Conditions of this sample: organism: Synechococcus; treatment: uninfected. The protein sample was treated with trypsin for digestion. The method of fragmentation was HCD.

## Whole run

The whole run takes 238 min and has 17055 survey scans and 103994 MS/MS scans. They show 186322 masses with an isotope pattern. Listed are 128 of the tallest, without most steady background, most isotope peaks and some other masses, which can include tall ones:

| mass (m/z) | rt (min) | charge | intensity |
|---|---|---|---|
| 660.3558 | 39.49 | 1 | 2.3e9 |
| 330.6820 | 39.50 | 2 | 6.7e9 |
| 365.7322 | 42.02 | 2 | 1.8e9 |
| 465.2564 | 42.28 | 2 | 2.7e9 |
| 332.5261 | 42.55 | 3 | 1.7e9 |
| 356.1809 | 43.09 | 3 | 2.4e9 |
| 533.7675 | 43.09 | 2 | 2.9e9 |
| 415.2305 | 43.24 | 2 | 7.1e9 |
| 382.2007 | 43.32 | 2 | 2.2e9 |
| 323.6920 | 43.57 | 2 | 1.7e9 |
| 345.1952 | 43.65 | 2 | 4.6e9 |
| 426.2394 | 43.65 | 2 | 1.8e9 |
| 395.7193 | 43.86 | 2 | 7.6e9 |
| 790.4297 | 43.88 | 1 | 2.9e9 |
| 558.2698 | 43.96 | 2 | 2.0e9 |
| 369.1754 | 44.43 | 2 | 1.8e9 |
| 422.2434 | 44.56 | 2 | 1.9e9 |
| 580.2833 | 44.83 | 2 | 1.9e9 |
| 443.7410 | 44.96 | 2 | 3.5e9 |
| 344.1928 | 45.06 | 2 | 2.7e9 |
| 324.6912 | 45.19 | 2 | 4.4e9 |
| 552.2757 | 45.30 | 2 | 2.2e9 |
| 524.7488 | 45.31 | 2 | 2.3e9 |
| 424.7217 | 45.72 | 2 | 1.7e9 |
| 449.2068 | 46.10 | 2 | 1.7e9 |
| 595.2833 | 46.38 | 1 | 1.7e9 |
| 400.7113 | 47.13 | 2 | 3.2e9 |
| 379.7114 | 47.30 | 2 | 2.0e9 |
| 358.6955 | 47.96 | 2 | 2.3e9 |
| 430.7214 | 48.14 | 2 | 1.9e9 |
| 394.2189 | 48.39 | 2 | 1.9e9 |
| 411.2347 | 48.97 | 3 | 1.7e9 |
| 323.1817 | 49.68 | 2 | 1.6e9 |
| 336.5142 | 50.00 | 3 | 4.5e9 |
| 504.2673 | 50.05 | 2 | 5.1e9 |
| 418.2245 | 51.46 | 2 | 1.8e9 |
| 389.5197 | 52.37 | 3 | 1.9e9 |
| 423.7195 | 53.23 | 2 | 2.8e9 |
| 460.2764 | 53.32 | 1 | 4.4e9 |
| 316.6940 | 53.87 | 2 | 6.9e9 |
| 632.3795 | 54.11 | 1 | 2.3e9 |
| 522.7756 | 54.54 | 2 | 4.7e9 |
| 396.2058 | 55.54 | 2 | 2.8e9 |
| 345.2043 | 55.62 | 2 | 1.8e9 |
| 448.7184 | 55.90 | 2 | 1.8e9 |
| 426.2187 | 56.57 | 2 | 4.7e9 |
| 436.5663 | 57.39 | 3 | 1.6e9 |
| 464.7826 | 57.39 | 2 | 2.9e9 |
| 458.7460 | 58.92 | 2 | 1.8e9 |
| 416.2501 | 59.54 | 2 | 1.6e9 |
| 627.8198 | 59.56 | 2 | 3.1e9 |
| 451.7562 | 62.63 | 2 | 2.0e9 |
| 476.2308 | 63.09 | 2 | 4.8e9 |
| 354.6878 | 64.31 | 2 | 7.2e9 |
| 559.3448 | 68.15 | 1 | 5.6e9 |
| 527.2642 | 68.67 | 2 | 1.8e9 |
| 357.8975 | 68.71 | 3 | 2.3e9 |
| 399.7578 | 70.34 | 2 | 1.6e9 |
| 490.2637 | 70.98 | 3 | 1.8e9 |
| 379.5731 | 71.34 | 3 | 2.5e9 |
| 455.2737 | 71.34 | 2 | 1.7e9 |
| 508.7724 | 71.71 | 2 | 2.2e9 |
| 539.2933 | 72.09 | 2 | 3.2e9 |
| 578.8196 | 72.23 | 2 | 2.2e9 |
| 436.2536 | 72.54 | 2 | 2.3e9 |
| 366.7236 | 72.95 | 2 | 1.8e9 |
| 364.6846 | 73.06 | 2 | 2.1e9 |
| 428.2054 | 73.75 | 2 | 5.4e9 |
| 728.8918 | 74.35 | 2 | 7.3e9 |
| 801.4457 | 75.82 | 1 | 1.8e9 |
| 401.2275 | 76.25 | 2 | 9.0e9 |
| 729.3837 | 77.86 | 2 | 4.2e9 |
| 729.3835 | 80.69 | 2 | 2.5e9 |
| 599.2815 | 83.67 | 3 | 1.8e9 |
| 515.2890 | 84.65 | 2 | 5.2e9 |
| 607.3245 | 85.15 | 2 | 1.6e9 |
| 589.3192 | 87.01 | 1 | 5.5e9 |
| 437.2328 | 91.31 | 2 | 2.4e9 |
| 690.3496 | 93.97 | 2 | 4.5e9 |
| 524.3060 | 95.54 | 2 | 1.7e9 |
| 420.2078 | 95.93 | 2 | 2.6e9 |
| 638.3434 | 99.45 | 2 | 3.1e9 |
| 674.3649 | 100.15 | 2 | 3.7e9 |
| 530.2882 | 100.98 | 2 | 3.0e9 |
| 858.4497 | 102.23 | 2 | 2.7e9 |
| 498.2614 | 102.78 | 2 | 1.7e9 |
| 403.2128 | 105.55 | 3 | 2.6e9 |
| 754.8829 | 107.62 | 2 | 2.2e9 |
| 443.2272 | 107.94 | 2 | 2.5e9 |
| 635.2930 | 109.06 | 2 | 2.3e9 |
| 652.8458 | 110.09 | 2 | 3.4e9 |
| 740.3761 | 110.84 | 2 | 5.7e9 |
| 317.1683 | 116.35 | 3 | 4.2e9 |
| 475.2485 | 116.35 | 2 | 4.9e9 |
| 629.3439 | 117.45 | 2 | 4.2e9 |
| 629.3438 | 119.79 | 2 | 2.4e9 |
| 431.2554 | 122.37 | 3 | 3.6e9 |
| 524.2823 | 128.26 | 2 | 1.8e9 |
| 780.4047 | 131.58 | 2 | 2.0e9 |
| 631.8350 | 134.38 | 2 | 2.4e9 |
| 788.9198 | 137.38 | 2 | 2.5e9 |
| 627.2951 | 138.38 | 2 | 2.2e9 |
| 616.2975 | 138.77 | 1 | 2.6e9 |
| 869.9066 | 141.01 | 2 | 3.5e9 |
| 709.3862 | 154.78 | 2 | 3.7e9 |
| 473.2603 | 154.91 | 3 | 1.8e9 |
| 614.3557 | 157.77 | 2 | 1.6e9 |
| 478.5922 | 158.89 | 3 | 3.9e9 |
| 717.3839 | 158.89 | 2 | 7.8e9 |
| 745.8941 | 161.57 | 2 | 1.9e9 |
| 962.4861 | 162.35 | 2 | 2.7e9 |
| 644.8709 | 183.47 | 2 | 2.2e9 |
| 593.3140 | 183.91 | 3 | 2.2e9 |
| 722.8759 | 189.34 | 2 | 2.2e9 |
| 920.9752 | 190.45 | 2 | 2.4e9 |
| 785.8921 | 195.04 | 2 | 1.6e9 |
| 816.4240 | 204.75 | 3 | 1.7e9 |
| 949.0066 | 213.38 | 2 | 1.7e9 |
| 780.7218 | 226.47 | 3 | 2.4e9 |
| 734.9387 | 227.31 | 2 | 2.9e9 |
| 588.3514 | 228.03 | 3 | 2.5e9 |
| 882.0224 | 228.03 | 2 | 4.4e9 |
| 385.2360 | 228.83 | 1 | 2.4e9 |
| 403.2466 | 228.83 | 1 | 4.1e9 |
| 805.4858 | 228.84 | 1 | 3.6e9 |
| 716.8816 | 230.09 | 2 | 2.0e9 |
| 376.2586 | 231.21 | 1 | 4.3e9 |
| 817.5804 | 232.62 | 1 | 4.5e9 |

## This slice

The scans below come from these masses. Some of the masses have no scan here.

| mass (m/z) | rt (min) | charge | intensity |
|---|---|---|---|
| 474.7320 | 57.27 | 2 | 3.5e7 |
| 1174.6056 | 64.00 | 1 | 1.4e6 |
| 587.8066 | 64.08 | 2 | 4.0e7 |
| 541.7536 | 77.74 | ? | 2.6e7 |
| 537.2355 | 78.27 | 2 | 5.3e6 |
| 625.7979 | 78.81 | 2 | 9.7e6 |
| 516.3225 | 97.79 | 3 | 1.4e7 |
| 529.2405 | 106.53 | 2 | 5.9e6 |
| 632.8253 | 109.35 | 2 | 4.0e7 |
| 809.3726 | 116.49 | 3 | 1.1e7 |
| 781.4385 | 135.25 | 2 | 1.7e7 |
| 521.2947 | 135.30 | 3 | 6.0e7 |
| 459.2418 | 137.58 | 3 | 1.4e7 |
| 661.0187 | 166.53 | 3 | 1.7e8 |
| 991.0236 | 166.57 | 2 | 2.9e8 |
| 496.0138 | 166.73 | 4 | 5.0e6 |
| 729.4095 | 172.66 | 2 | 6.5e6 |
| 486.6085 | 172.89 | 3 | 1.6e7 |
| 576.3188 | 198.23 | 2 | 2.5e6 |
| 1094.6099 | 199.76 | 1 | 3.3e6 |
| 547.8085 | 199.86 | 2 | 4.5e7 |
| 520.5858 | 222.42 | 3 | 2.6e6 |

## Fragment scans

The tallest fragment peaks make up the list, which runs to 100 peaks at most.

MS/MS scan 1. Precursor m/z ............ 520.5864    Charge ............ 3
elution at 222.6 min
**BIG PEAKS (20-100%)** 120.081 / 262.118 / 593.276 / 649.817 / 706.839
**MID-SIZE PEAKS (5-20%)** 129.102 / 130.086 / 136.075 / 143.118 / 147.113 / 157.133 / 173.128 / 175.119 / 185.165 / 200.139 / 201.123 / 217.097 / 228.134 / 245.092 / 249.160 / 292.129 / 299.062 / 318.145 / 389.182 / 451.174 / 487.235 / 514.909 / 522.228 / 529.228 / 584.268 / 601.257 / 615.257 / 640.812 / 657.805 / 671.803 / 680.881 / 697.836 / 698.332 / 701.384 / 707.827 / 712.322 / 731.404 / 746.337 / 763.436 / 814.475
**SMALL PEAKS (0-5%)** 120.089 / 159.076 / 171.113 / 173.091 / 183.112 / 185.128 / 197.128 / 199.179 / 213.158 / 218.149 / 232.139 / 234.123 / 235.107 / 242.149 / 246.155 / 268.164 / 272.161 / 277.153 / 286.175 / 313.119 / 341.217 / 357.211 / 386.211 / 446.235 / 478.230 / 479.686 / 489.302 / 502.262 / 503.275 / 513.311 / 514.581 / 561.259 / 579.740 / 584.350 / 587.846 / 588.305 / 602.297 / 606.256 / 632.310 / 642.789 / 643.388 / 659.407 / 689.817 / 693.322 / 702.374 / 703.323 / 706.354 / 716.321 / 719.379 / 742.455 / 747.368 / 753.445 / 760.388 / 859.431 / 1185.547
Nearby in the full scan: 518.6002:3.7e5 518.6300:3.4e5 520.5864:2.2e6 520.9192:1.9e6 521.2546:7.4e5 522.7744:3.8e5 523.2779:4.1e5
Leading candidate: FNIPDFEGLSALAK + a calcium ion in place of two protons (+37.947 Da) (site open) (90%)
Fragment matches: 120.08 Imm-F | 129.10 y1-H2O | 130.09 y1-NH3 | 143.12 int(GL-CO) | 147.11 y1 | 157.13 int(AL-CO) | 159.08 int(SA) | 171.11 int(GL) | 185.13 int(AL) | 200.14 y2-H2O | 201.12 y2-NH3 | 218.15 y2 | 228.13 int(NI) | 234.12 a2 | 245.09 b2-NH3 | 262.12 b2 | 272.16 int(LSA) | 478.23 y9-H2O++ | 487.24 y9++ | 489.30 y5 | 514.58 prec-H2O+++ | 514.91 prec-NH3+++ | 584.27 y11-H2O++ | 593.28 y11++ | 640.81 y12-H2O++ | 649.82 y12++ | 659.41 y7 | 697.84 y13-H2O++ | 698.33 y13-H2O++ isotope | 706.84 y13++ | 1185.55 y11

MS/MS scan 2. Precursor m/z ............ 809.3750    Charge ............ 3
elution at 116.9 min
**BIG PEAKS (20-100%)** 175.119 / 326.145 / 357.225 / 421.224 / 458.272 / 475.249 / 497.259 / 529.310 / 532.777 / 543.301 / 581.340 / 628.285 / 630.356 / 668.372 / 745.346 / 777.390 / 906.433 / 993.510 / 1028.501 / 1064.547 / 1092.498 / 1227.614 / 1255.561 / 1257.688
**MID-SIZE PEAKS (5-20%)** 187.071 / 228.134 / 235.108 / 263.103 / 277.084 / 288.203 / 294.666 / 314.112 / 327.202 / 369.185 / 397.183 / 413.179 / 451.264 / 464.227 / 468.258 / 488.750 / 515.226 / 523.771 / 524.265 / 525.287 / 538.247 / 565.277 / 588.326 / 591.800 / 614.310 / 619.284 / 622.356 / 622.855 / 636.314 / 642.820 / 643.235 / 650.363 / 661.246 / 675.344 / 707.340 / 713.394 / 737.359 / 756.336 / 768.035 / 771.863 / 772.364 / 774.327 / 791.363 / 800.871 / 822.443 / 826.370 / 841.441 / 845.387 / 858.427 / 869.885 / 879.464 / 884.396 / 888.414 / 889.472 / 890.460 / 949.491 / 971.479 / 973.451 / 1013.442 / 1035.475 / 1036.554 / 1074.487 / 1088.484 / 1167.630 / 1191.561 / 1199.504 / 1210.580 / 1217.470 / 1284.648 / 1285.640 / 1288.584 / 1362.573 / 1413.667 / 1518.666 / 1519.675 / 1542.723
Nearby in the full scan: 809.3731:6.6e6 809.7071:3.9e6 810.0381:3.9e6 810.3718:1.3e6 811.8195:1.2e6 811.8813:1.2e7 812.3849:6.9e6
Leading candidate: unknown

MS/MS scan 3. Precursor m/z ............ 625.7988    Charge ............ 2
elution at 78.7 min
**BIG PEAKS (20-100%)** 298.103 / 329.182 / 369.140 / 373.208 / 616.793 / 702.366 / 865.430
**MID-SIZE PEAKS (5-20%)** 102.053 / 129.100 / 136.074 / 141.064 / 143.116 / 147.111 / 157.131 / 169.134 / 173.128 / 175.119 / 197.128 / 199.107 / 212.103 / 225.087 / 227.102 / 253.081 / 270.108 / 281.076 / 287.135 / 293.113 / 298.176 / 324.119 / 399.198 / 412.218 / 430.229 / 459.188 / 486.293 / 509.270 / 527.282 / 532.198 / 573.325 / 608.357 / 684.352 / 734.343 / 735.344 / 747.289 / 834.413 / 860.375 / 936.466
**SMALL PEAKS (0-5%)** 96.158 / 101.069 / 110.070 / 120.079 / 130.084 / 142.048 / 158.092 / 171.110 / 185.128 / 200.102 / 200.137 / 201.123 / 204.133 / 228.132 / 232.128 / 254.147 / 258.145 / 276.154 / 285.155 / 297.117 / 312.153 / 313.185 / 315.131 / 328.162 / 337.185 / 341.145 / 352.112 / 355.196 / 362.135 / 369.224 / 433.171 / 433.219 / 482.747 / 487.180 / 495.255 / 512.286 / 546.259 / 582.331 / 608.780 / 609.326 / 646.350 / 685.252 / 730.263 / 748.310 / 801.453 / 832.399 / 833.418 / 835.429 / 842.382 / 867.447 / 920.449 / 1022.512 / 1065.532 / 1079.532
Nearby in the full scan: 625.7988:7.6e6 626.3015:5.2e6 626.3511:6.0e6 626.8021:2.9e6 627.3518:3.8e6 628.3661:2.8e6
Leading candidate: QE(cam)AYESIPEK (55%); or (cam)-QEAYESIPEK (20%)
Fragment matches for the first candidate: 101.07 a1 | 102.05 Imm-E | 130.08 y1-NH3 | 136.07 Imm-Y | 147.11 y1 | 173.13 int(SI-CO) | 199.11 int(PE-CO) | 201.12 int(SI) | 227.10 int(PE) | 258.15 y2-H2O | 276.15 y2 | 287.14 a2 | 293.11 int(YE) | 297.12 b2-H2O | 298.10 b2-NH3 | 298.18 int(SIP) | 315.13 b2 | 355.20 y3-H2O | 369.14 b3-NH3 | 373.21 y3 | 433.22 y7++ | 486.29 y4 | 532.20 b4-NH3 | 573.33 y5 | 616.79 prec-H2O++ | 684.35 y6-H2O | 702.37 y6 | 747.29 b6-H2O | 860.38 b7-H2O | 865.43 y7 | 936.47 y8

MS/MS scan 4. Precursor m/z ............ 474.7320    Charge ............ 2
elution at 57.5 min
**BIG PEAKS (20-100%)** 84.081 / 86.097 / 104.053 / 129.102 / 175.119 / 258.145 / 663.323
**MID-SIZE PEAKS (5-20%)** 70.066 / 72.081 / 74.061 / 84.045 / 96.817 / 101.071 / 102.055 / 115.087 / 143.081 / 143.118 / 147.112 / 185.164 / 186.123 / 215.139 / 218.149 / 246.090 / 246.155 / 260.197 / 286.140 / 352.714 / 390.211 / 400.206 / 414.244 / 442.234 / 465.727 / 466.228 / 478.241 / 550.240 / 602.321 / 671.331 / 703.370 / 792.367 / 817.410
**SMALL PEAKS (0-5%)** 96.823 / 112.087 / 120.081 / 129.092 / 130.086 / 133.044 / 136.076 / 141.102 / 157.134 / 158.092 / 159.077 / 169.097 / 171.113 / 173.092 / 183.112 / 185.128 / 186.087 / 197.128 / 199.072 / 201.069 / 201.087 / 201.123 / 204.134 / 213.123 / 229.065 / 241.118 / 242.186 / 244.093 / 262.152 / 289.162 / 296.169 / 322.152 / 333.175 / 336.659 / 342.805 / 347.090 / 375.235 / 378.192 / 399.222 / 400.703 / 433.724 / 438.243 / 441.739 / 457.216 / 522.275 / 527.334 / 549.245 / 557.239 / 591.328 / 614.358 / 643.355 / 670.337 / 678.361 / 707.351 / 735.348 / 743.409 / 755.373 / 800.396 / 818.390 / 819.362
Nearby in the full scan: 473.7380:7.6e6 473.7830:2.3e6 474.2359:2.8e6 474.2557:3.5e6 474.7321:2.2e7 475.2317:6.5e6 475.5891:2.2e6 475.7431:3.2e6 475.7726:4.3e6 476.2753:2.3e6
Leading candidate: MNTENLAR (95%)
Fragment matches: 74.06 Imm-T | 84.05 Imm-E-H2O | 86.10 Imm-L/I | 102.06 Imm-E | 104.05 Imm-M | 112.09 Imm-R-NH3 | 158.09 y1-NH3 | 175.12 y1 | 229.07 b2-NH3 | 246.09 b2 | 246.16 y2 | 400.21 y7-H2O++ | 400.70 y7-NH3++ | 465.73 prec-H2O++ | 602.32 y5 | 703.37 y6 | 800.40 y7-NH3 | 817.41 y7

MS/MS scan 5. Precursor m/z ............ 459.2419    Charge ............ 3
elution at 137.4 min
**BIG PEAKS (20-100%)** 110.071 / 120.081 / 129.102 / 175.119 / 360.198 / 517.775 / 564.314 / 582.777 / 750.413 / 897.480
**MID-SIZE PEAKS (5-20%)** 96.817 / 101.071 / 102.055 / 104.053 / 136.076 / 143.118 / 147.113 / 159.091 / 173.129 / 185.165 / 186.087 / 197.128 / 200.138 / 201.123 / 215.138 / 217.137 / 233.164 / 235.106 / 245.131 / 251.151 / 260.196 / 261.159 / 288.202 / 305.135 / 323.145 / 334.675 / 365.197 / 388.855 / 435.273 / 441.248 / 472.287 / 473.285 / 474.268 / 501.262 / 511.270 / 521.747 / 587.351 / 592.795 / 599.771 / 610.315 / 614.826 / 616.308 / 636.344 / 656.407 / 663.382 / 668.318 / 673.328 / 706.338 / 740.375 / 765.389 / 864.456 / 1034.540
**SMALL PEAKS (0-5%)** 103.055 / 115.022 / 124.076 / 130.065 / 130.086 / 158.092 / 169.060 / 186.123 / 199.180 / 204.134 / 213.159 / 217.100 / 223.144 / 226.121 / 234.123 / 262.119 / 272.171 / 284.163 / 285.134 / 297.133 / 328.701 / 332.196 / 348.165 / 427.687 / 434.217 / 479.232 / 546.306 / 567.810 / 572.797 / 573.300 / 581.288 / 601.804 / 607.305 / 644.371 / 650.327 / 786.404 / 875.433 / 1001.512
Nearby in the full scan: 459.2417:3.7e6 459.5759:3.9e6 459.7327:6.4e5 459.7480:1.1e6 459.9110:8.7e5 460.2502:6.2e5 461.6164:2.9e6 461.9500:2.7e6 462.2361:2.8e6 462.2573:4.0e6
Leading candidate: FNIHVEYINAR (99%)
Fragment matches: 102.06 Imm-E | 110.07 Imm-H | 120.08 Imm-F | 136.08 Imm-Y | 158.09 y1-NH3 | 175.12 y1 | 234.12 a2 | 262.12 b2 | 360.20 y3 | 473.29 y4 | 501.26 y8++ | 592.80 b10-NH3++ | 614.83 y10++ | 636.34 y5 | 740.38 b6 | 765.39 y6 | 864.46 y7 | 1001.51 y8

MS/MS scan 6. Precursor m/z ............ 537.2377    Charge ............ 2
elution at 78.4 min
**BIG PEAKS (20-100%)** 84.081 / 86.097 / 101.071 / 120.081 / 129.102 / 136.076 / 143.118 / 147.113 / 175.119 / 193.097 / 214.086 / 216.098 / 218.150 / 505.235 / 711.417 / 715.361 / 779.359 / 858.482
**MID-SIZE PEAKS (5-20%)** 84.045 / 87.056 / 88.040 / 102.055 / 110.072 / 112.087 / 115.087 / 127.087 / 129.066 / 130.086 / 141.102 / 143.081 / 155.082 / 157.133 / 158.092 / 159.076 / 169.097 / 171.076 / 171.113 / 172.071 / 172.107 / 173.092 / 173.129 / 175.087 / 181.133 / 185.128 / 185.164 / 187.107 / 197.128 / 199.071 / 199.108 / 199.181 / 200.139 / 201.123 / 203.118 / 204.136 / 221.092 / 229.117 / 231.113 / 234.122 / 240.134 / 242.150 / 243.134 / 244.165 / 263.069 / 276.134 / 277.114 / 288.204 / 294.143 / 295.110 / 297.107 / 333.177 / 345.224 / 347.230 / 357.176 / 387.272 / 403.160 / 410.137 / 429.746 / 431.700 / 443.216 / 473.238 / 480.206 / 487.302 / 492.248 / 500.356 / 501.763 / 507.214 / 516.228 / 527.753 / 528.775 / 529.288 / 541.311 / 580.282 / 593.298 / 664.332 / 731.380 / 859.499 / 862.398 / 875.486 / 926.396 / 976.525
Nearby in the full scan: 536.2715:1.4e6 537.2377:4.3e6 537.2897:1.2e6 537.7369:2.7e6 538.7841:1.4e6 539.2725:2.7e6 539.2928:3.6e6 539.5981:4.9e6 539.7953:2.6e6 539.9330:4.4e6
Leading candidate: FM(ox)DALM(ox)DAK (99%)
Fragment matches: 84.08 Imm-K-NH3 | 86.10 Imm-L/I | 88.04 Imm-D | 120.08 Imm-F | 129.10 y1-H2O | 130.09 y1-NH3 | 147.11 y1 | 200.14 y2-H2O | 201.12 y2-NH3 | 218.15 y2 | 231.11 b2-CH4SO | 295.11 b2 | 333.18 y3 | 410.14 b3 | 505.24 prec-CH4SO++ | 593.30 y5 | 664.33 y6 | 715.36 y7-CH4SO | 779.36 y7 | 862.40 y8-CH4SO | 926.40 y8
Likely interfering peptide: TNFGIGHSIK (2+, m/z 537.29): 216.10 b2 | 347.23 y3 | 541.31 y5 | 711.42 y7 | 858.48 y8

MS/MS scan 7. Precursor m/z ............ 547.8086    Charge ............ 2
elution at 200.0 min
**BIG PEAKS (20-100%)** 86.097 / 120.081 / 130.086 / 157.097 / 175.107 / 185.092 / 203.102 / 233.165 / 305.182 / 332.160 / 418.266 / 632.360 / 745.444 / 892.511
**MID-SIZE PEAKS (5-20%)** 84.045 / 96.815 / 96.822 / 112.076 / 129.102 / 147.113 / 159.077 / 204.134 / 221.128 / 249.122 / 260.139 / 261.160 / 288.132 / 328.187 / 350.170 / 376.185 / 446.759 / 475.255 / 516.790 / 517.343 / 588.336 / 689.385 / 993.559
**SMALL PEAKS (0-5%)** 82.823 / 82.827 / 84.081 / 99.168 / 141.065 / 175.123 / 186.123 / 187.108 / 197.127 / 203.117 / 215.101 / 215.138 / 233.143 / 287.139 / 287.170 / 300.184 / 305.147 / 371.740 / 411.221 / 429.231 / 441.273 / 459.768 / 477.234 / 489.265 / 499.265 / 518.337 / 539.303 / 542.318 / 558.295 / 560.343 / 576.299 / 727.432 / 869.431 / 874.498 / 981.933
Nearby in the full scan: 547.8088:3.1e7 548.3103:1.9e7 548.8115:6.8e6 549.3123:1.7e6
Leading candidate: TTFLDVITGK (99%)
Fragment matches: 84.08 Imm-K-NH3 | 86.10 Imm-L/I | 120.08 Imm-F | 129.10 y1-H2O | 130.09 y1-NH3 | 141.07 int(TG-H2O) | 147.11 y1 | 159.08 int(TG) | 175.11 a2 | 185.09 b2-H2O | 186.12 y2-H2O | 187.11 y2-NH3 | 197.13 int(IT-H2O) | 203.10 b2 | 204.13 y2 | 215.10 int(DV) | 215.14 int(IT) | 221.13 int(TF-CO) | 233.17 int(FL-CO) | 249.12 int(TF) | 261.16 int(FL) | 287.17 y3-H2O | 305.18 y3 | 328.19 int(LDV) | 332.16 b3-H2O | 350.17 b3 | 376.19 int(FLD) | 418.27 y4 | 429.23 int(DVIT) | 441.27 int(LDVI) | 446.76 y8++ | 475.26 int(FLDV) | 477.23 int(TFLD) | 632.36 y6 | 727.43 y7-H2O | 745.44 y7 | 874.50 y8-H2O | 892.51 y8 | 993.56 y9

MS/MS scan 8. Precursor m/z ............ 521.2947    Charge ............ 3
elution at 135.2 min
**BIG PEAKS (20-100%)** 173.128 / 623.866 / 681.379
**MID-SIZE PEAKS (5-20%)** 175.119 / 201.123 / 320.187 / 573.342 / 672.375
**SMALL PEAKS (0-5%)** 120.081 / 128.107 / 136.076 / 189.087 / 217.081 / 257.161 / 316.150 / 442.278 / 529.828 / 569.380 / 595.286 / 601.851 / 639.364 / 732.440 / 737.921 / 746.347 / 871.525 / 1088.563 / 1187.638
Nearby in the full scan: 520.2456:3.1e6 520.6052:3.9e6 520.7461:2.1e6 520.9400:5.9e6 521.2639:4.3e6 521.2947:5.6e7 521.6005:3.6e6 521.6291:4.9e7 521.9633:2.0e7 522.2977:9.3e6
Leading candidate: SIDTSGIRYPVVVR (99%)
Fragment matches: 136.08 Imm-Y | 173.13 a2 | 175.12 y1 | 189.09 int(TS) | 201.12 b2 | 217.08 int(DT) | 257.16 y2-NH3 | 316.15 b3 | 529.83 y9++ | 569.38 y5 | 573.34 y10++ | 623.87 y11++ | 672.38 y12-H2O++ | 681.38 y12++ | 732.44 y6 | 737.92 y13++

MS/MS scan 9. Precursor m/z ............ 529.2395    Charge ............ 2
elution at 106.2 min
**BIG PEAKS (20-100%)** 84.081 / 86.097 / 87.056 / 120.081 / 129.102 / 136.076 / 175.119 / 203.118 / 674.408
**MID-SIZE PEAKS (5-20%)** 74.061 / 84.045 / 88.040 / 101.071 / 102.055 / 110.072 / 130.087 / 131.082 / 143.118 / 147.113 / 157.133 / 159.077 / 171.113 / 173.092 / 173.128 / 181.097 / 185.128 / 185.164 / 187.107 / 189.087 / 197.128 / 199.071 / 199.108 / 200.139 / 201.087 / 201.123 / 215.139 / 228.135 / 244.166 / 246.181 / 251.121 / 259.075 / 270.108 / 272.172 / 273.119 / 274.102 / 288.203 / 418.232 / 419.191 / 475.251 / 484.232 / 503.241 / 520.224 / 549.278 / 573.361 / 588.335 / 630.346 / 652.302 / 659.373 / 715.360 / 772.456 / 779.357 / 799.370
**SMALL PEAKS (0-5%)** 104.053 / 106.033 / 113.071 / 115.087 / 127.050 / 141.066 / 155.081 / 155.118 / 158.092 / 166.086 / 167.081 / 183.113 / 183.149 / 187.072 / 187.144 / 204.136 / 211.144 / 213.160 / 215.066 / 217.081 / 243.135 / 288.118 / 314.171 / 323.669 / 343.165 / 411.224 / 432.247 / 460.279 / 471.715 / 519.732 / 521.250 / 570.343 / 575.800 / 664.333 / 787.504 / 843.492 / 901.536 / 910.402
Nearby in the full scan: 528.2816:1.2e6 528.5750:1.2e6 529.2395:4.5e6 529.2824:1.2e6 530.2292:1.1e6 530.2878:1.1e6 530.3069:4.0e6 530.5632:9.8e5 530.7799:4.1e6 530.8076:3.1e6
Against scan 6, the neutral mass is about 16.00 Da lighter. Shared peaks include scan 6's y1, y6 and y7. Moved by the same mass: that scan's y8 to 910.40.
Leading candidate: FMDALM(ox)DAK (98%)
Fragment matches: 84.08 Imm-K-NH3 | 86.10 Imm-L/I | 88.04 Imm-D | 104.05 Imm-M | 120.08 Imm-F | 129.10 y1-H2O | 130.09 y1-NH3 | 147.11 y1 | 200.14 y2-H2O | 201.12 y2-NH3 | 251.12 a2 | 323.67 y6-H2O++ | 520.22 prec-H2O++ | 664.33 y6 | 715.36 y7-CH4SO | 779.36 y7 | 910.40 y8

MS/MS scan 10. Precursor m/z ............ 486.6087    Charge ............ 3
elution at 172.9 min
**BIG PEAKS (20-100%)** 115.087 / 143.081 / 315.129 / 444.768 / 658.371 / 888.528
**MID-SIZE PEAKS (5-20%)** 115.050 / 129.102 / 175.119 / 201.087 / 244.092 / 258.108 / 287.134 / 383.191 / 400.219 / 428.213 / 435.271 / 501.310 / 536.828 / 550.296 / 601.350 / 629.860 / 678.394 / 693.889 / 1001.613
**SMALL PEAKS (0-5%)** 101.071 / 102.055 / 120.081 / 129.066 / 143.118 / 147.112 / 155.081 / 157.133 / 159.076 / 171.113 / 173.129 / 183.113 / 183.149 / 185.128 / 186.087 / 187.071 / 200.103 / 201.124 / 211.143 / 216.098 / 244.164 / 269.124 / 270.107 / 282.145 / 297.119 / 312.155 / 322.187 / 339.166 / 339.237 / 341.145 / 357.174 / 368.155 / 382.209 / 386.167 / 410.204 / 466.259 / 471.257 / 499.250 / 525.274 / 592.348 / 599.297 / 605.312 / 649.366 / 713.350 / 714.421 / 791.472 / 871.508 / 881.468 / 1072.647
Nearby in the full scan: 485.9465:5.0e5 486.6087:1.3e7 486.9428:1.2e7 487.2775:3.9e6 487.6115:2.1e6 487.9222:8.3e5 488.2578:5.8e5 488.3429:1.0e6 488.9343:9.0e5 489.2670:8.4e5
Leading candidate: AAGGEALPLKDLFR (99%)
Fragment matches: 101.07 int(AG-CO) | 102.06 Imm-E | 115.05 int(GG) | 115.09 a2 | 120.08 Imm-F | 129.07 int(AG) | 143.08 b2 | 157.13 int(AL-CO) | 159.08 int(GE-CO) | 175.12 y1 | 183.15 int(LP-CO) | 185.13 int(AL) | 186.09 int(AGG) | 187.07 int(GE) | 200.10 b3 | 201.09 int(EA) | 211.14 int(LP) | 244.09 int(GGE) | 258.11 int(GEA) | 315.13 int(AGGE) | 322.19 y2 | 339.24 int(PLK) | 368.16 b5-H2O | 386.17 b5 | 435.27 y3 | 444.77 y7++ | 501.31 y8++ | 536.83 y9++ | 550.30 y4 | 592.35 y10-H2O++ | 601.35 y10++ | 629.86 y11++ | 649.37 y12-H2O++ | 658.37 y12++ | 678.39 y5 | 693.89 y13++ | 714.42 int(PLKDLF) | 791.47 y6 | 871.51 y7-NH3 | 888.53 y7 | 1001.61 y8 | 1072.65 y9

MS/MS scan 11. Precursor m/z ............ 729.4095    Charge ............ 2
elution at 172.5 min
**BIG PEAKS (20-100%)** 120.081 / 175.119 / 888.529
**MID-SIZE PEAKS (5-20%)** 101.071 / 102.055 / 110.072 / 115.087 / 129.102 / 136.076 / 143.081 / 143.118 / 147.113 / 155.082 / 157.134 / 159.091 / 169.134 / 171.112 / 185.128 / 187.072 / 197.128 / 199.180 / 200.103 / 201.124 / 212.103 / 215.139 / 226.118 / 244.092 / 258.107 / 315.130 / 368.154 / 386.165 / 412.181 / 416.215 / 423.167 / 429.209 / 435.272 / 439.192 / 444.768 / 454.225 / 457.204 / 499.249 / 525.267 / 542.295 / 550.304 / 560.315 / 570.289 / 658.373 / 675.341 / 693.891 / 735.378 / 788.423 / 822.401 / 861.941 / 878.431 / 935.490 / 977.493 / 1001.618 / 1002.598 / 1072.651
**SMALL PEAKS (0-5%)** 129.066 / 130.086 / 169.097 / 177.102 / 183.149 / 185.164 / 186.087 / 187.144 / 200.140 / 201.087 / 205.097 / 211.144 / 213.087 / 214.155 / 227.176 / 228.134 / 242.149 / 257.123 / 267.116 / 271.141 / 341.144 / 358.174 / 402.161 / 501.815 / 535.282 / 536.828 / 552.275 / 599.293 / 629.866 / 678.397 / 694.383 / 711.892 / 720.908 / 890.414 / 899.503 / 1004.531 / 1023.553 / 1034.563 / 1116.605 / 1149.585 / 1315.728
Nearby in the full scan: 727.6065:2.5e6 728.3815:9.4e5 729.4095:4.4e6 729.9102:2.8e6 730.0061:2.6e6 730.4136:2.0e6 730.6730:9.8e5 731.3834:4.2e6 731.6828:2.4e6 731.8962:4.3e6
Same neutral mass as scan 10, in a different charge state and at about the same time. The peaks in common include that scan's y7, y7++, y8, y9, y9++, y11++, y12++ and y13++.
Leading candidate: AAGGEALPLKDLFR (99%)
Fragment matches: 101.07 int(AG-CO) | 102.06 Imm-E | 115.09 a2 | 120.08 Imm-F | 129.07 int(AG) | 143.08 b2 | 157.13 int(AL-CO) | 175.12 y1 | 183.15 int(LP-CO) | 185.13 int(AL) | 186.09 int(AGG) | 187.07 int(GE) | 200.10 b3 | 201.09 int(EA) | 211.14 int(LP) | 244.09 int(GGE) | 257.12 b4 | 258.11 int(GEA) | 315.13 int(AGGE) | 358.17 a5 | 368.15 b5-H2O | 386.17 b5 | 429.21 a6 | 435.27 y3 | 439.19 b6-H2O | 444.77 y7++ | 457.20 b6 | 536.83 y9++ | 542.30 a7 | 550.30 y4 | 552.28 b7-H2O | 570.29 b7 | 629.87 y11++ | 658.37 y12++ | 678.40 y5 | 693.89 y13++ | 888.53 y7 | 1001.62 y8 | 1023.55 b11 | 1072.65 y9 | 1315.73 y12

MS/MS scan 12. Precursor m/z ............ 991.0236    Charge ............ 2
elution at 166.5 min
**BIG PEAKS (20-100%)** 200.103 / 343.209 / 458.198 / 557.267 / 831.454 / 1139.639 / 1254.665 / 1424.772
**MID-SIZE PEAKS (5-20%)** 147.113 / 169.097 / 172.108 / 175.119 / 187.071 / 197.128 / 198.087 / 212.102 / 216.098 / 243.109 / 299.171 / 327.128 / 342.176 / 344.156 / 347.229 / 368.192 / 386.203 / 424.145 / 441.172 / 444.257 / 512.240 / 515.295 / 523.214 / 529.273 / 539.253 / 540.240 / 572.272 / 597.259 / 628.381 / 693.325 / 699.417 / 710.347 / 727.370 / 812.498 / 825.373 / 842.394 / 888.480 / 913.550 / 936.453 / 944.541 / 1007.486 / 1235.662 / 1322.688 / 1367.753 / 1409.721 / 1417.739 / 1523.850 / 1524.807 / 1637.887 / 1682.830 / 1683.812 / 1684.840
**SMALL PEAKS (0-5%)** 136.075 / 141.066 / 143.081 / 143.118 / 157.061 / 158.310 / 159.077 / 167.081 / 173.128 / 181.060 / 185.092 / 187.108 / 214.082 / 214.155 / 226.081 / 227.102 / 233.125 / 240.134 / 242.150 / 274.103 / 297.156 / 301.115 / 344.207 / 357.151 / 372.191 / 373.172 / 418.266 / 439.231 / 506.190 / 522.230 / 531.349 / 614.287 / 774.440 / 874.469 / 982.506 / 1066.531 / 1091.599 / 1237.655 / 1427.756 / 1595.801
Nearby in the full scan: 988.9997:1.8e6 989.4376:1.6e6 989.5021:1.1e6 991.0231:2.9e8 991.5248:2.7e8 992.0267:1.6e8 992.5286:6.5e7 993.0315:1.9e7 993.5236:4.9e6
Leading candidate: TNQNVGLDPETLALATPAR (99%)
Fragment matches: 169.10 int(PA) | 175.12 y1 | 198.09 b2-H2O | 216.10 b2 | 227.10 int(PE) | 243.11 int(NQ) | 327.13 b3-NH3 | 342.18 int(QNV) | 343.21 y3 | 344.16 b3 | 357.15 int(NQN) | 441.17 b4-NH3 | 444.26 y4 | 458.20 b4 | 515.30 y5 | 529.27 a5 | 539.25 b5-H2O | 540.24 b5-NH3 | 557.27 b5 | 597.26 b6-NH3 | 614.29 b6 | 628.38 y6 | 699.42 y7 | 710.35 b7-NH3 | 727.37 b7 | 812.50 y8 | 825.37 b8-NH3 | 842.39 b8 | 874.47 y17-H2O++ | 913.55 y9 | 982.51 prec-NH3++ | 1139.64 y11 | 1237.66 y12-NH3 | 1254.67 y12 | 1367.75 y13 | 1424.77 y14 | 1523.85 y15 | 1637.89 y16

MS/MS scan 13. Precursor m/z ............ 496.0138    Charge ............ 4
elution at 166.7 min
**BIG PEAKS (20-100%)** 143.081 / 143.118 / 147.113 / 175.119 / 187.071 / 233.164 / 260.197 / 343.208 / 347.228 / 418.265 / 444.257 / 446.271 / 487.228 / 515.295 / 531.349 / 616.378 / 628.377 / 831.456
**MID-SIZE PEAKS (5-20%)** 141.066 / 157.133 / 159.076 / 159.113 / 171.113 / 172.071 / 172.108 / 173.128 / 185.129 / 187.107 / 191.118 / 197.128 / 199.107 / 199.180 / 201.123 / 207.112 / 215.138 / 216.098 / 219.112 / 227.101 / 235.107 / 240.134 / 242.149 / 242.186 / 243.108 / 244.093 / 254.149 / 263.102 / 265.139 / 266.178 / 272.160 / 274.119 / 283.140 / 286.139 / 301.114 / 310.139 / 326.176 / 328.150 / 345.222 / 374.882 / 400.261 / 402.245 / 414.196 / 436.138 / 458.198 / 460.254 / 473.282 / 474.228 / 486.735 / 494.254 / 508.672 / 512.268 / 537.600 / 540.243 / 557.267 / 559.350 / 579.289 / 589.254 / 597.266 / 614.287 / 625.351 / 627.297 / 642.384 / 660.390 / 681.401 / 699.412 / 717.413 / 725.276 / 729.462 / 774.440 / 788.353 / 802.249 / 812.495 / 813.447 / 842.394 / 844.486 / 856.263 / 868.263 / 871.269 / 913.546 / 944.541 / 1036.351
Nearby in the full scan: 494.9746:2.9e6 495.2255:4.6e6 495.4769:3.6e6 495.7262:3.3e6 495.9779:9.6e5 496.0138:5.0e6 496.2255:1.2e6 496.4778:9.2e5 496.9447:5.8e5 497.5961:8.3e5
Same neutral mass as scan 12, at another charge and at about the same time. The peaks in common include scan 12's y1, y3, y4, y5, y6, y7, y8 and y9.
Leading candidate: TNQNVGLDPETLALATPAR (99%)
Fragment matches: 172.11 y3++ | 175.12 y1 | 216.10 b2 | 343.21 y3 | 444.26 y4 | 458.20 b4 | 515.30 y5 | 540.24 b5-NH3 | 557.27 b5 | 597.27 b6-NH3 | 614.29 b6 | 628.38 y6 | 681.40 y7-H2O | 699.41 y7 | 812.50 y8 | 842.39 b8 | 913.55 y9

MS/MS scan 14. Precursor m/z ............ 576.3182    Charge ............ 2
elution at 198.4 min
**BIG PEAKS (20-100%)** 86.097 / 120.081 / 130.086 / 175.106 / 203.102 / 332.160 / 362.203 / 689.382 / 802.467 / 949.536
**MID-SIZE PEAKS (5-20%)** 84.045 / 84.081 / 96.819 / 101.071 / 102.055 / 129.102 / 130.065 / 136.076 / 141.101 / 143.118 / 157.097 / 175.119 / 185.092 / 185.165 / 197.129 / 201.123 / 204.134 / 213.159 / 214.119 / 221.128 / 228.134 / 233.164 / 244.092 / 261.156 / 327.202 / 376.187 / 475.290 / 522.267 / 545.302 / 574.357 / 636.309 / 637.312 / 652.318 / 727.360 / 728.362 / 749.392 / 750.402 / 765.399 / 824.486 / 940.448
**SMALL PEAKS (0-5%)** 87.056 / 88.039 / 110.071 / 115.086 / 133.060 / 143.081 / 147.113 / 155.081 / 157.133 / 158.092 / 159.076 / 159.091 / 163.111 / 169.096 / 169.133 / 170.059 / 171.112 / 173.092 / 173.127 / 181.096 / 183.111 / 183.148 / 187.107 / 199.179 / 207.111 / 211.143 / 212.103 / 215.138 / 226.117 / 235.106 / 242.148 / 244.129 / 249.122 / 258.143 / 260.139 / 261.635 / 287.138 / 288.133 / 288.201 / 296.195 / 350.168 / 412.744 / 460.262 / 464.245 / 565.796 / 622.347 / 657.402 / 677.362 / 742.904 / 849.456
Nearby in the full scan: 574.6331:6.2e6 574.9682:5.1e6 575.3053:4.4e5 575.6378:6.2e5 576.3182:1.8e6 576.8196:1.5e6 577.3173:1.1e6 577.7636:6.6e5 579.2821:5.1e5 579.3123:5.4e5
Leading candidate: none found

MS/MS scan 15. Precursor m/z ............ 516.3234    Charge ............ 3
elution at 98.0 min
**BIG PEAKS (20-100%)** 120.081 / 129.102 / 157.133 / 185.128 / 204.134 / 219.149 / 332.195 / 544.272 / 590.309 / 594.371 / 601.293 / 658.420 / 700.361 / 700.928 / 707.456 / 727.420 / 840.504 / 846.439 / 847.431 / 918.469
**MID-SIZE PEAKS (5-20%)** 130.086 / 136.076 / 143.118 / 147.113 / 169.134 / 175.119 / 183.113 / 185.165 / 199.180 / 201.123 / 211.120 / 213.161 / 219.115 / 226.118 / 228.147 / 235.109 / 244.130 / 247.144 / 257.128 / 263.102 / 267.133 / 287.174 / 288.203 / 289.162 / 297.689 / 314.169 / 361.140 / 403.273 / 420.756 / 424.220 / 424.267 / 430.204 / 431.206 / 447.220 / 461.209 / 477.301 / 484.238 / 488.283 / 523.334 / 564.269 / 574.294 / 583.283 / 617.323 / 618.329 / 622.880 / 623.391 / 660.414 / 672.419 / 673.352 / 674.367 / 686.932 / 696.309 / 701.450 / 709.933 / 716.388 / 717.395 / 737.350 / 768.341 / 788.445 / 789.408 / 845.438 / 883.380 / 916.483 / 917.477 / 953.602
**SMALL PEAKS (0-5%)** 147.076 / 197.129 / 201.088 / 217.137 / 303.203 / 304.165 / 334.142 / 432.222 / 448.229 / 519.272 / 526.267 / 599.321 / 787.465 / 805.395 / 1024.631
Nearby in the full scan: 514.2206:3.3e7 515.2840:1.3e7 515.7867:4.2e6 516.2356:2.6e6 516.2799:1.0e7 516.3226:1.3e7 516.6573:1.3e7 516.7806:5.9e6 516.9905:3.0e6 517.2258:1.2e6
Leading candidate: ARPVVAIIGRPNVGK (99%)
Fragment matches: 129.10 y1-H2O | 130.09 y1-NH3 | 147.11 y1 | 204.13 y2 | 211.12 b2-NH3 | 228.15 b2 | 297.69 b6++ | 303.20 y3 | 420.76 y8++ | 424.27 b4 | 477.30 y9++ | 523.33 b5 | 594.37 b6 | 622.88 b12++ | 660.41 y13++ | 672.42 b13++ | 700.93 b14++ | 707.46 b7 | 727.42 y7 | 840.50 y8 | 1024.63 y10
Likely interfering peptide: LAEVEAELR (2+, m/z 515.28): 175.12 y1 | 185.13 b2 | 288.20 y2 | 314.17 b3 | 488.28 y4 | 617.32 y5 | 845.44 y7

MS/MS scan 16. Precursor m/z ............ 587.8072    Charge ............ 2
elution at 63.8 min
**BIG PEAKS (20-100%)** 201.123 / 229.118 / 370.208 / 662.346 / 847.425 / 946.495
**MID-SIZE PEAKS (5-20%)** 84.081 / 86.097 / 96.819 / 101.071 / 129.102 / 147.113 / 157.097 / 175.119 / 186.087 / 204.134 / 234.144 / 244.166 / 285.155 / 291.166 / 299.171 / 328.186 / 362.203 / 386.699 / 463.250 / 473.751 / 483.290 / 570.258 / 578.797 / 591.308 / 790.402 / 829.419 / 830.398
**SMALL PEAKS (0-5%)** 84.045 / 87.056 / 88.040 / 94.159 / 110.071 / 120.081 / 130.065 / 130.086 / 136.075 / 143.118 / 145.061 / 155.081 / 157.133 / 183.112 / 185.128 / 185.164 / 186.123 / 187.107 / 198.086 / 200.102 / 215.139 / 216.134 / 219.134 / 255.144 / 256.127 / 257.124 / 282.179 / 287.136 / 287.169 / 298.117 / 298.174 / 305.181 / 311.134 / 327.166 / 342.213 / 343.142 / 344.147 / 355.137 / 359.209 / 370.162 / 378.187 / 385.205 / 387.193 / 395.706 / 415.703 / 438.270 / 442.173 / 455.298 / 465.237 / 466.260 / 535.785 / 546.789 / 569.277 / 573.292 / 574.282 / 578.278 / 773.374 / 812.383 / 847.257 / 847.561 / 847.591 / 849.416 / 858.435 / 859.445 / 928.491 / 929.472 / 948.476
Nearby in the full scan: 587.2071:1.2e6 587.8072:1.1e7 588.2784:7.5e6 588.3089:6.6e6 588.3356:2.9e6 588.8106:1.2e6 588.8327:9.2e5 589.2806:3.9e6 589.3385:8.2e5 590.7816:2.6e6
Leading candidate: DLVGQAQTGTGK (99%)
Fragment matches: 84.05 Imm-Q-NH3 | 84.08 Imm-K-NH3 | 86.10 Imm-L/I | 88.04 a1 | 101.07 Imm-Q | 129.10 y1-H2O | 130.09 y1-NH3 | 147.11 y1 | 157.10 int(VG) | 186.09 int(GQ) | 186.12 y2-H2O | 187.11 y2-NH3 | 200.10 int(QA) | 201.12 a2 | 204.13 y2 | 229.12 b2 | 257.12 int(GQA) | 285.16 int(VGQ) | 287.14 int(QTG) | 287.17 y3-H2O | 305.18 y3 | 328.19 b3 | 362.20 y4 | 385.21 b4 | 386.70 y8-H2O++ | 387.19 y8-NH3++ | 395.71 y8++ | 415.70 y9-NH3++ | 463.25 y5 | 465.24 y10-NH3++ | 473.75 y10++ | 574.28 y6-NH3 | 578.80 prec-H2O++ | 591.31 y6 | 662.35 y7 | 773.37 y8-NH3 | 790.40 y8 | 829.42 y9-H2O | 830.40 y9-NH3 | 847.43 y9 | 928.49 y10-H2O | 929.47 y10-NH3 | 946.50 y10

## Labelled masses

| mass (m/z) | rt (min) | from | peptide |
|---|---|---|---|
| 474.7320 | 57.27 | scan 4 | MNTENLAR |
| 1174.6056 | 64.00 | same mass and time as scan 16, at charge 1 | DLVGQAQTGTGK |
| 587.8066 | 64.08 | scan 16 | DLVGQAQTGTGK |
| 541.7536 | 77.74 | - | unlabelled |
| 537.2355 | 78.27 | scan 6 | FM(ox)DALM(ox)DAK |
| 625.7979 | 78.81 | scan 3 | QE(cam)AYESIPEK (uncertain) |
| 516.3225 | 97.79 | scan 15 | ARPVVAIIGRPNVGK |
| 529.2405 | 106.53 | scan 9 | FMDALM(ox)DAK |
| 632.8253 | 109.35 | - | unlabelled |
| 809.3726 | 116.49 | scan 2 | unlabelled |
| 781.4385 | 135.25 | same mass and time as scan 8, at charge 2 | SIDTSGIRYPVVVR |
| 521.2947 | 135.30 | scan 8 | SIDTSGIRYPVVVR |
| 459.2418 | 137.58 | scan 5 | FNIHVEYINAR |
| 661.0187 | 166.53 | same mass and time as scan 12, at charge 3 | TNQNVGLDPETLALATPAR |
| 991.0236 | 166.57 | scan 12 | TNQNVGLDPETLALATPAR |
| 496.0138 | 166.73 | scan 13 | TNQNVGLDPETLALATPAR |
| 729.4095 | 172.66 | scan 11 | AAGGEALPLKDLFR |
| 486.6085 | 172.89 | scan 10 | AAGGEALPLKDLFR |
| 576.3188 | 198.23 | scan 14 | unlabelled |
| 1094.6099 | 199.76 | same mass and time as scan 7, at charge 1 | TTFLDVITGK |
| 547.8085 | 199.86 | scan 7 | TTFLDVITGK |
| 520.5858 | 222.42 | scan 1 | FNIPDFEGLSALAK plus a calcium ion in place of two protons (+37.947 Da), site not determined |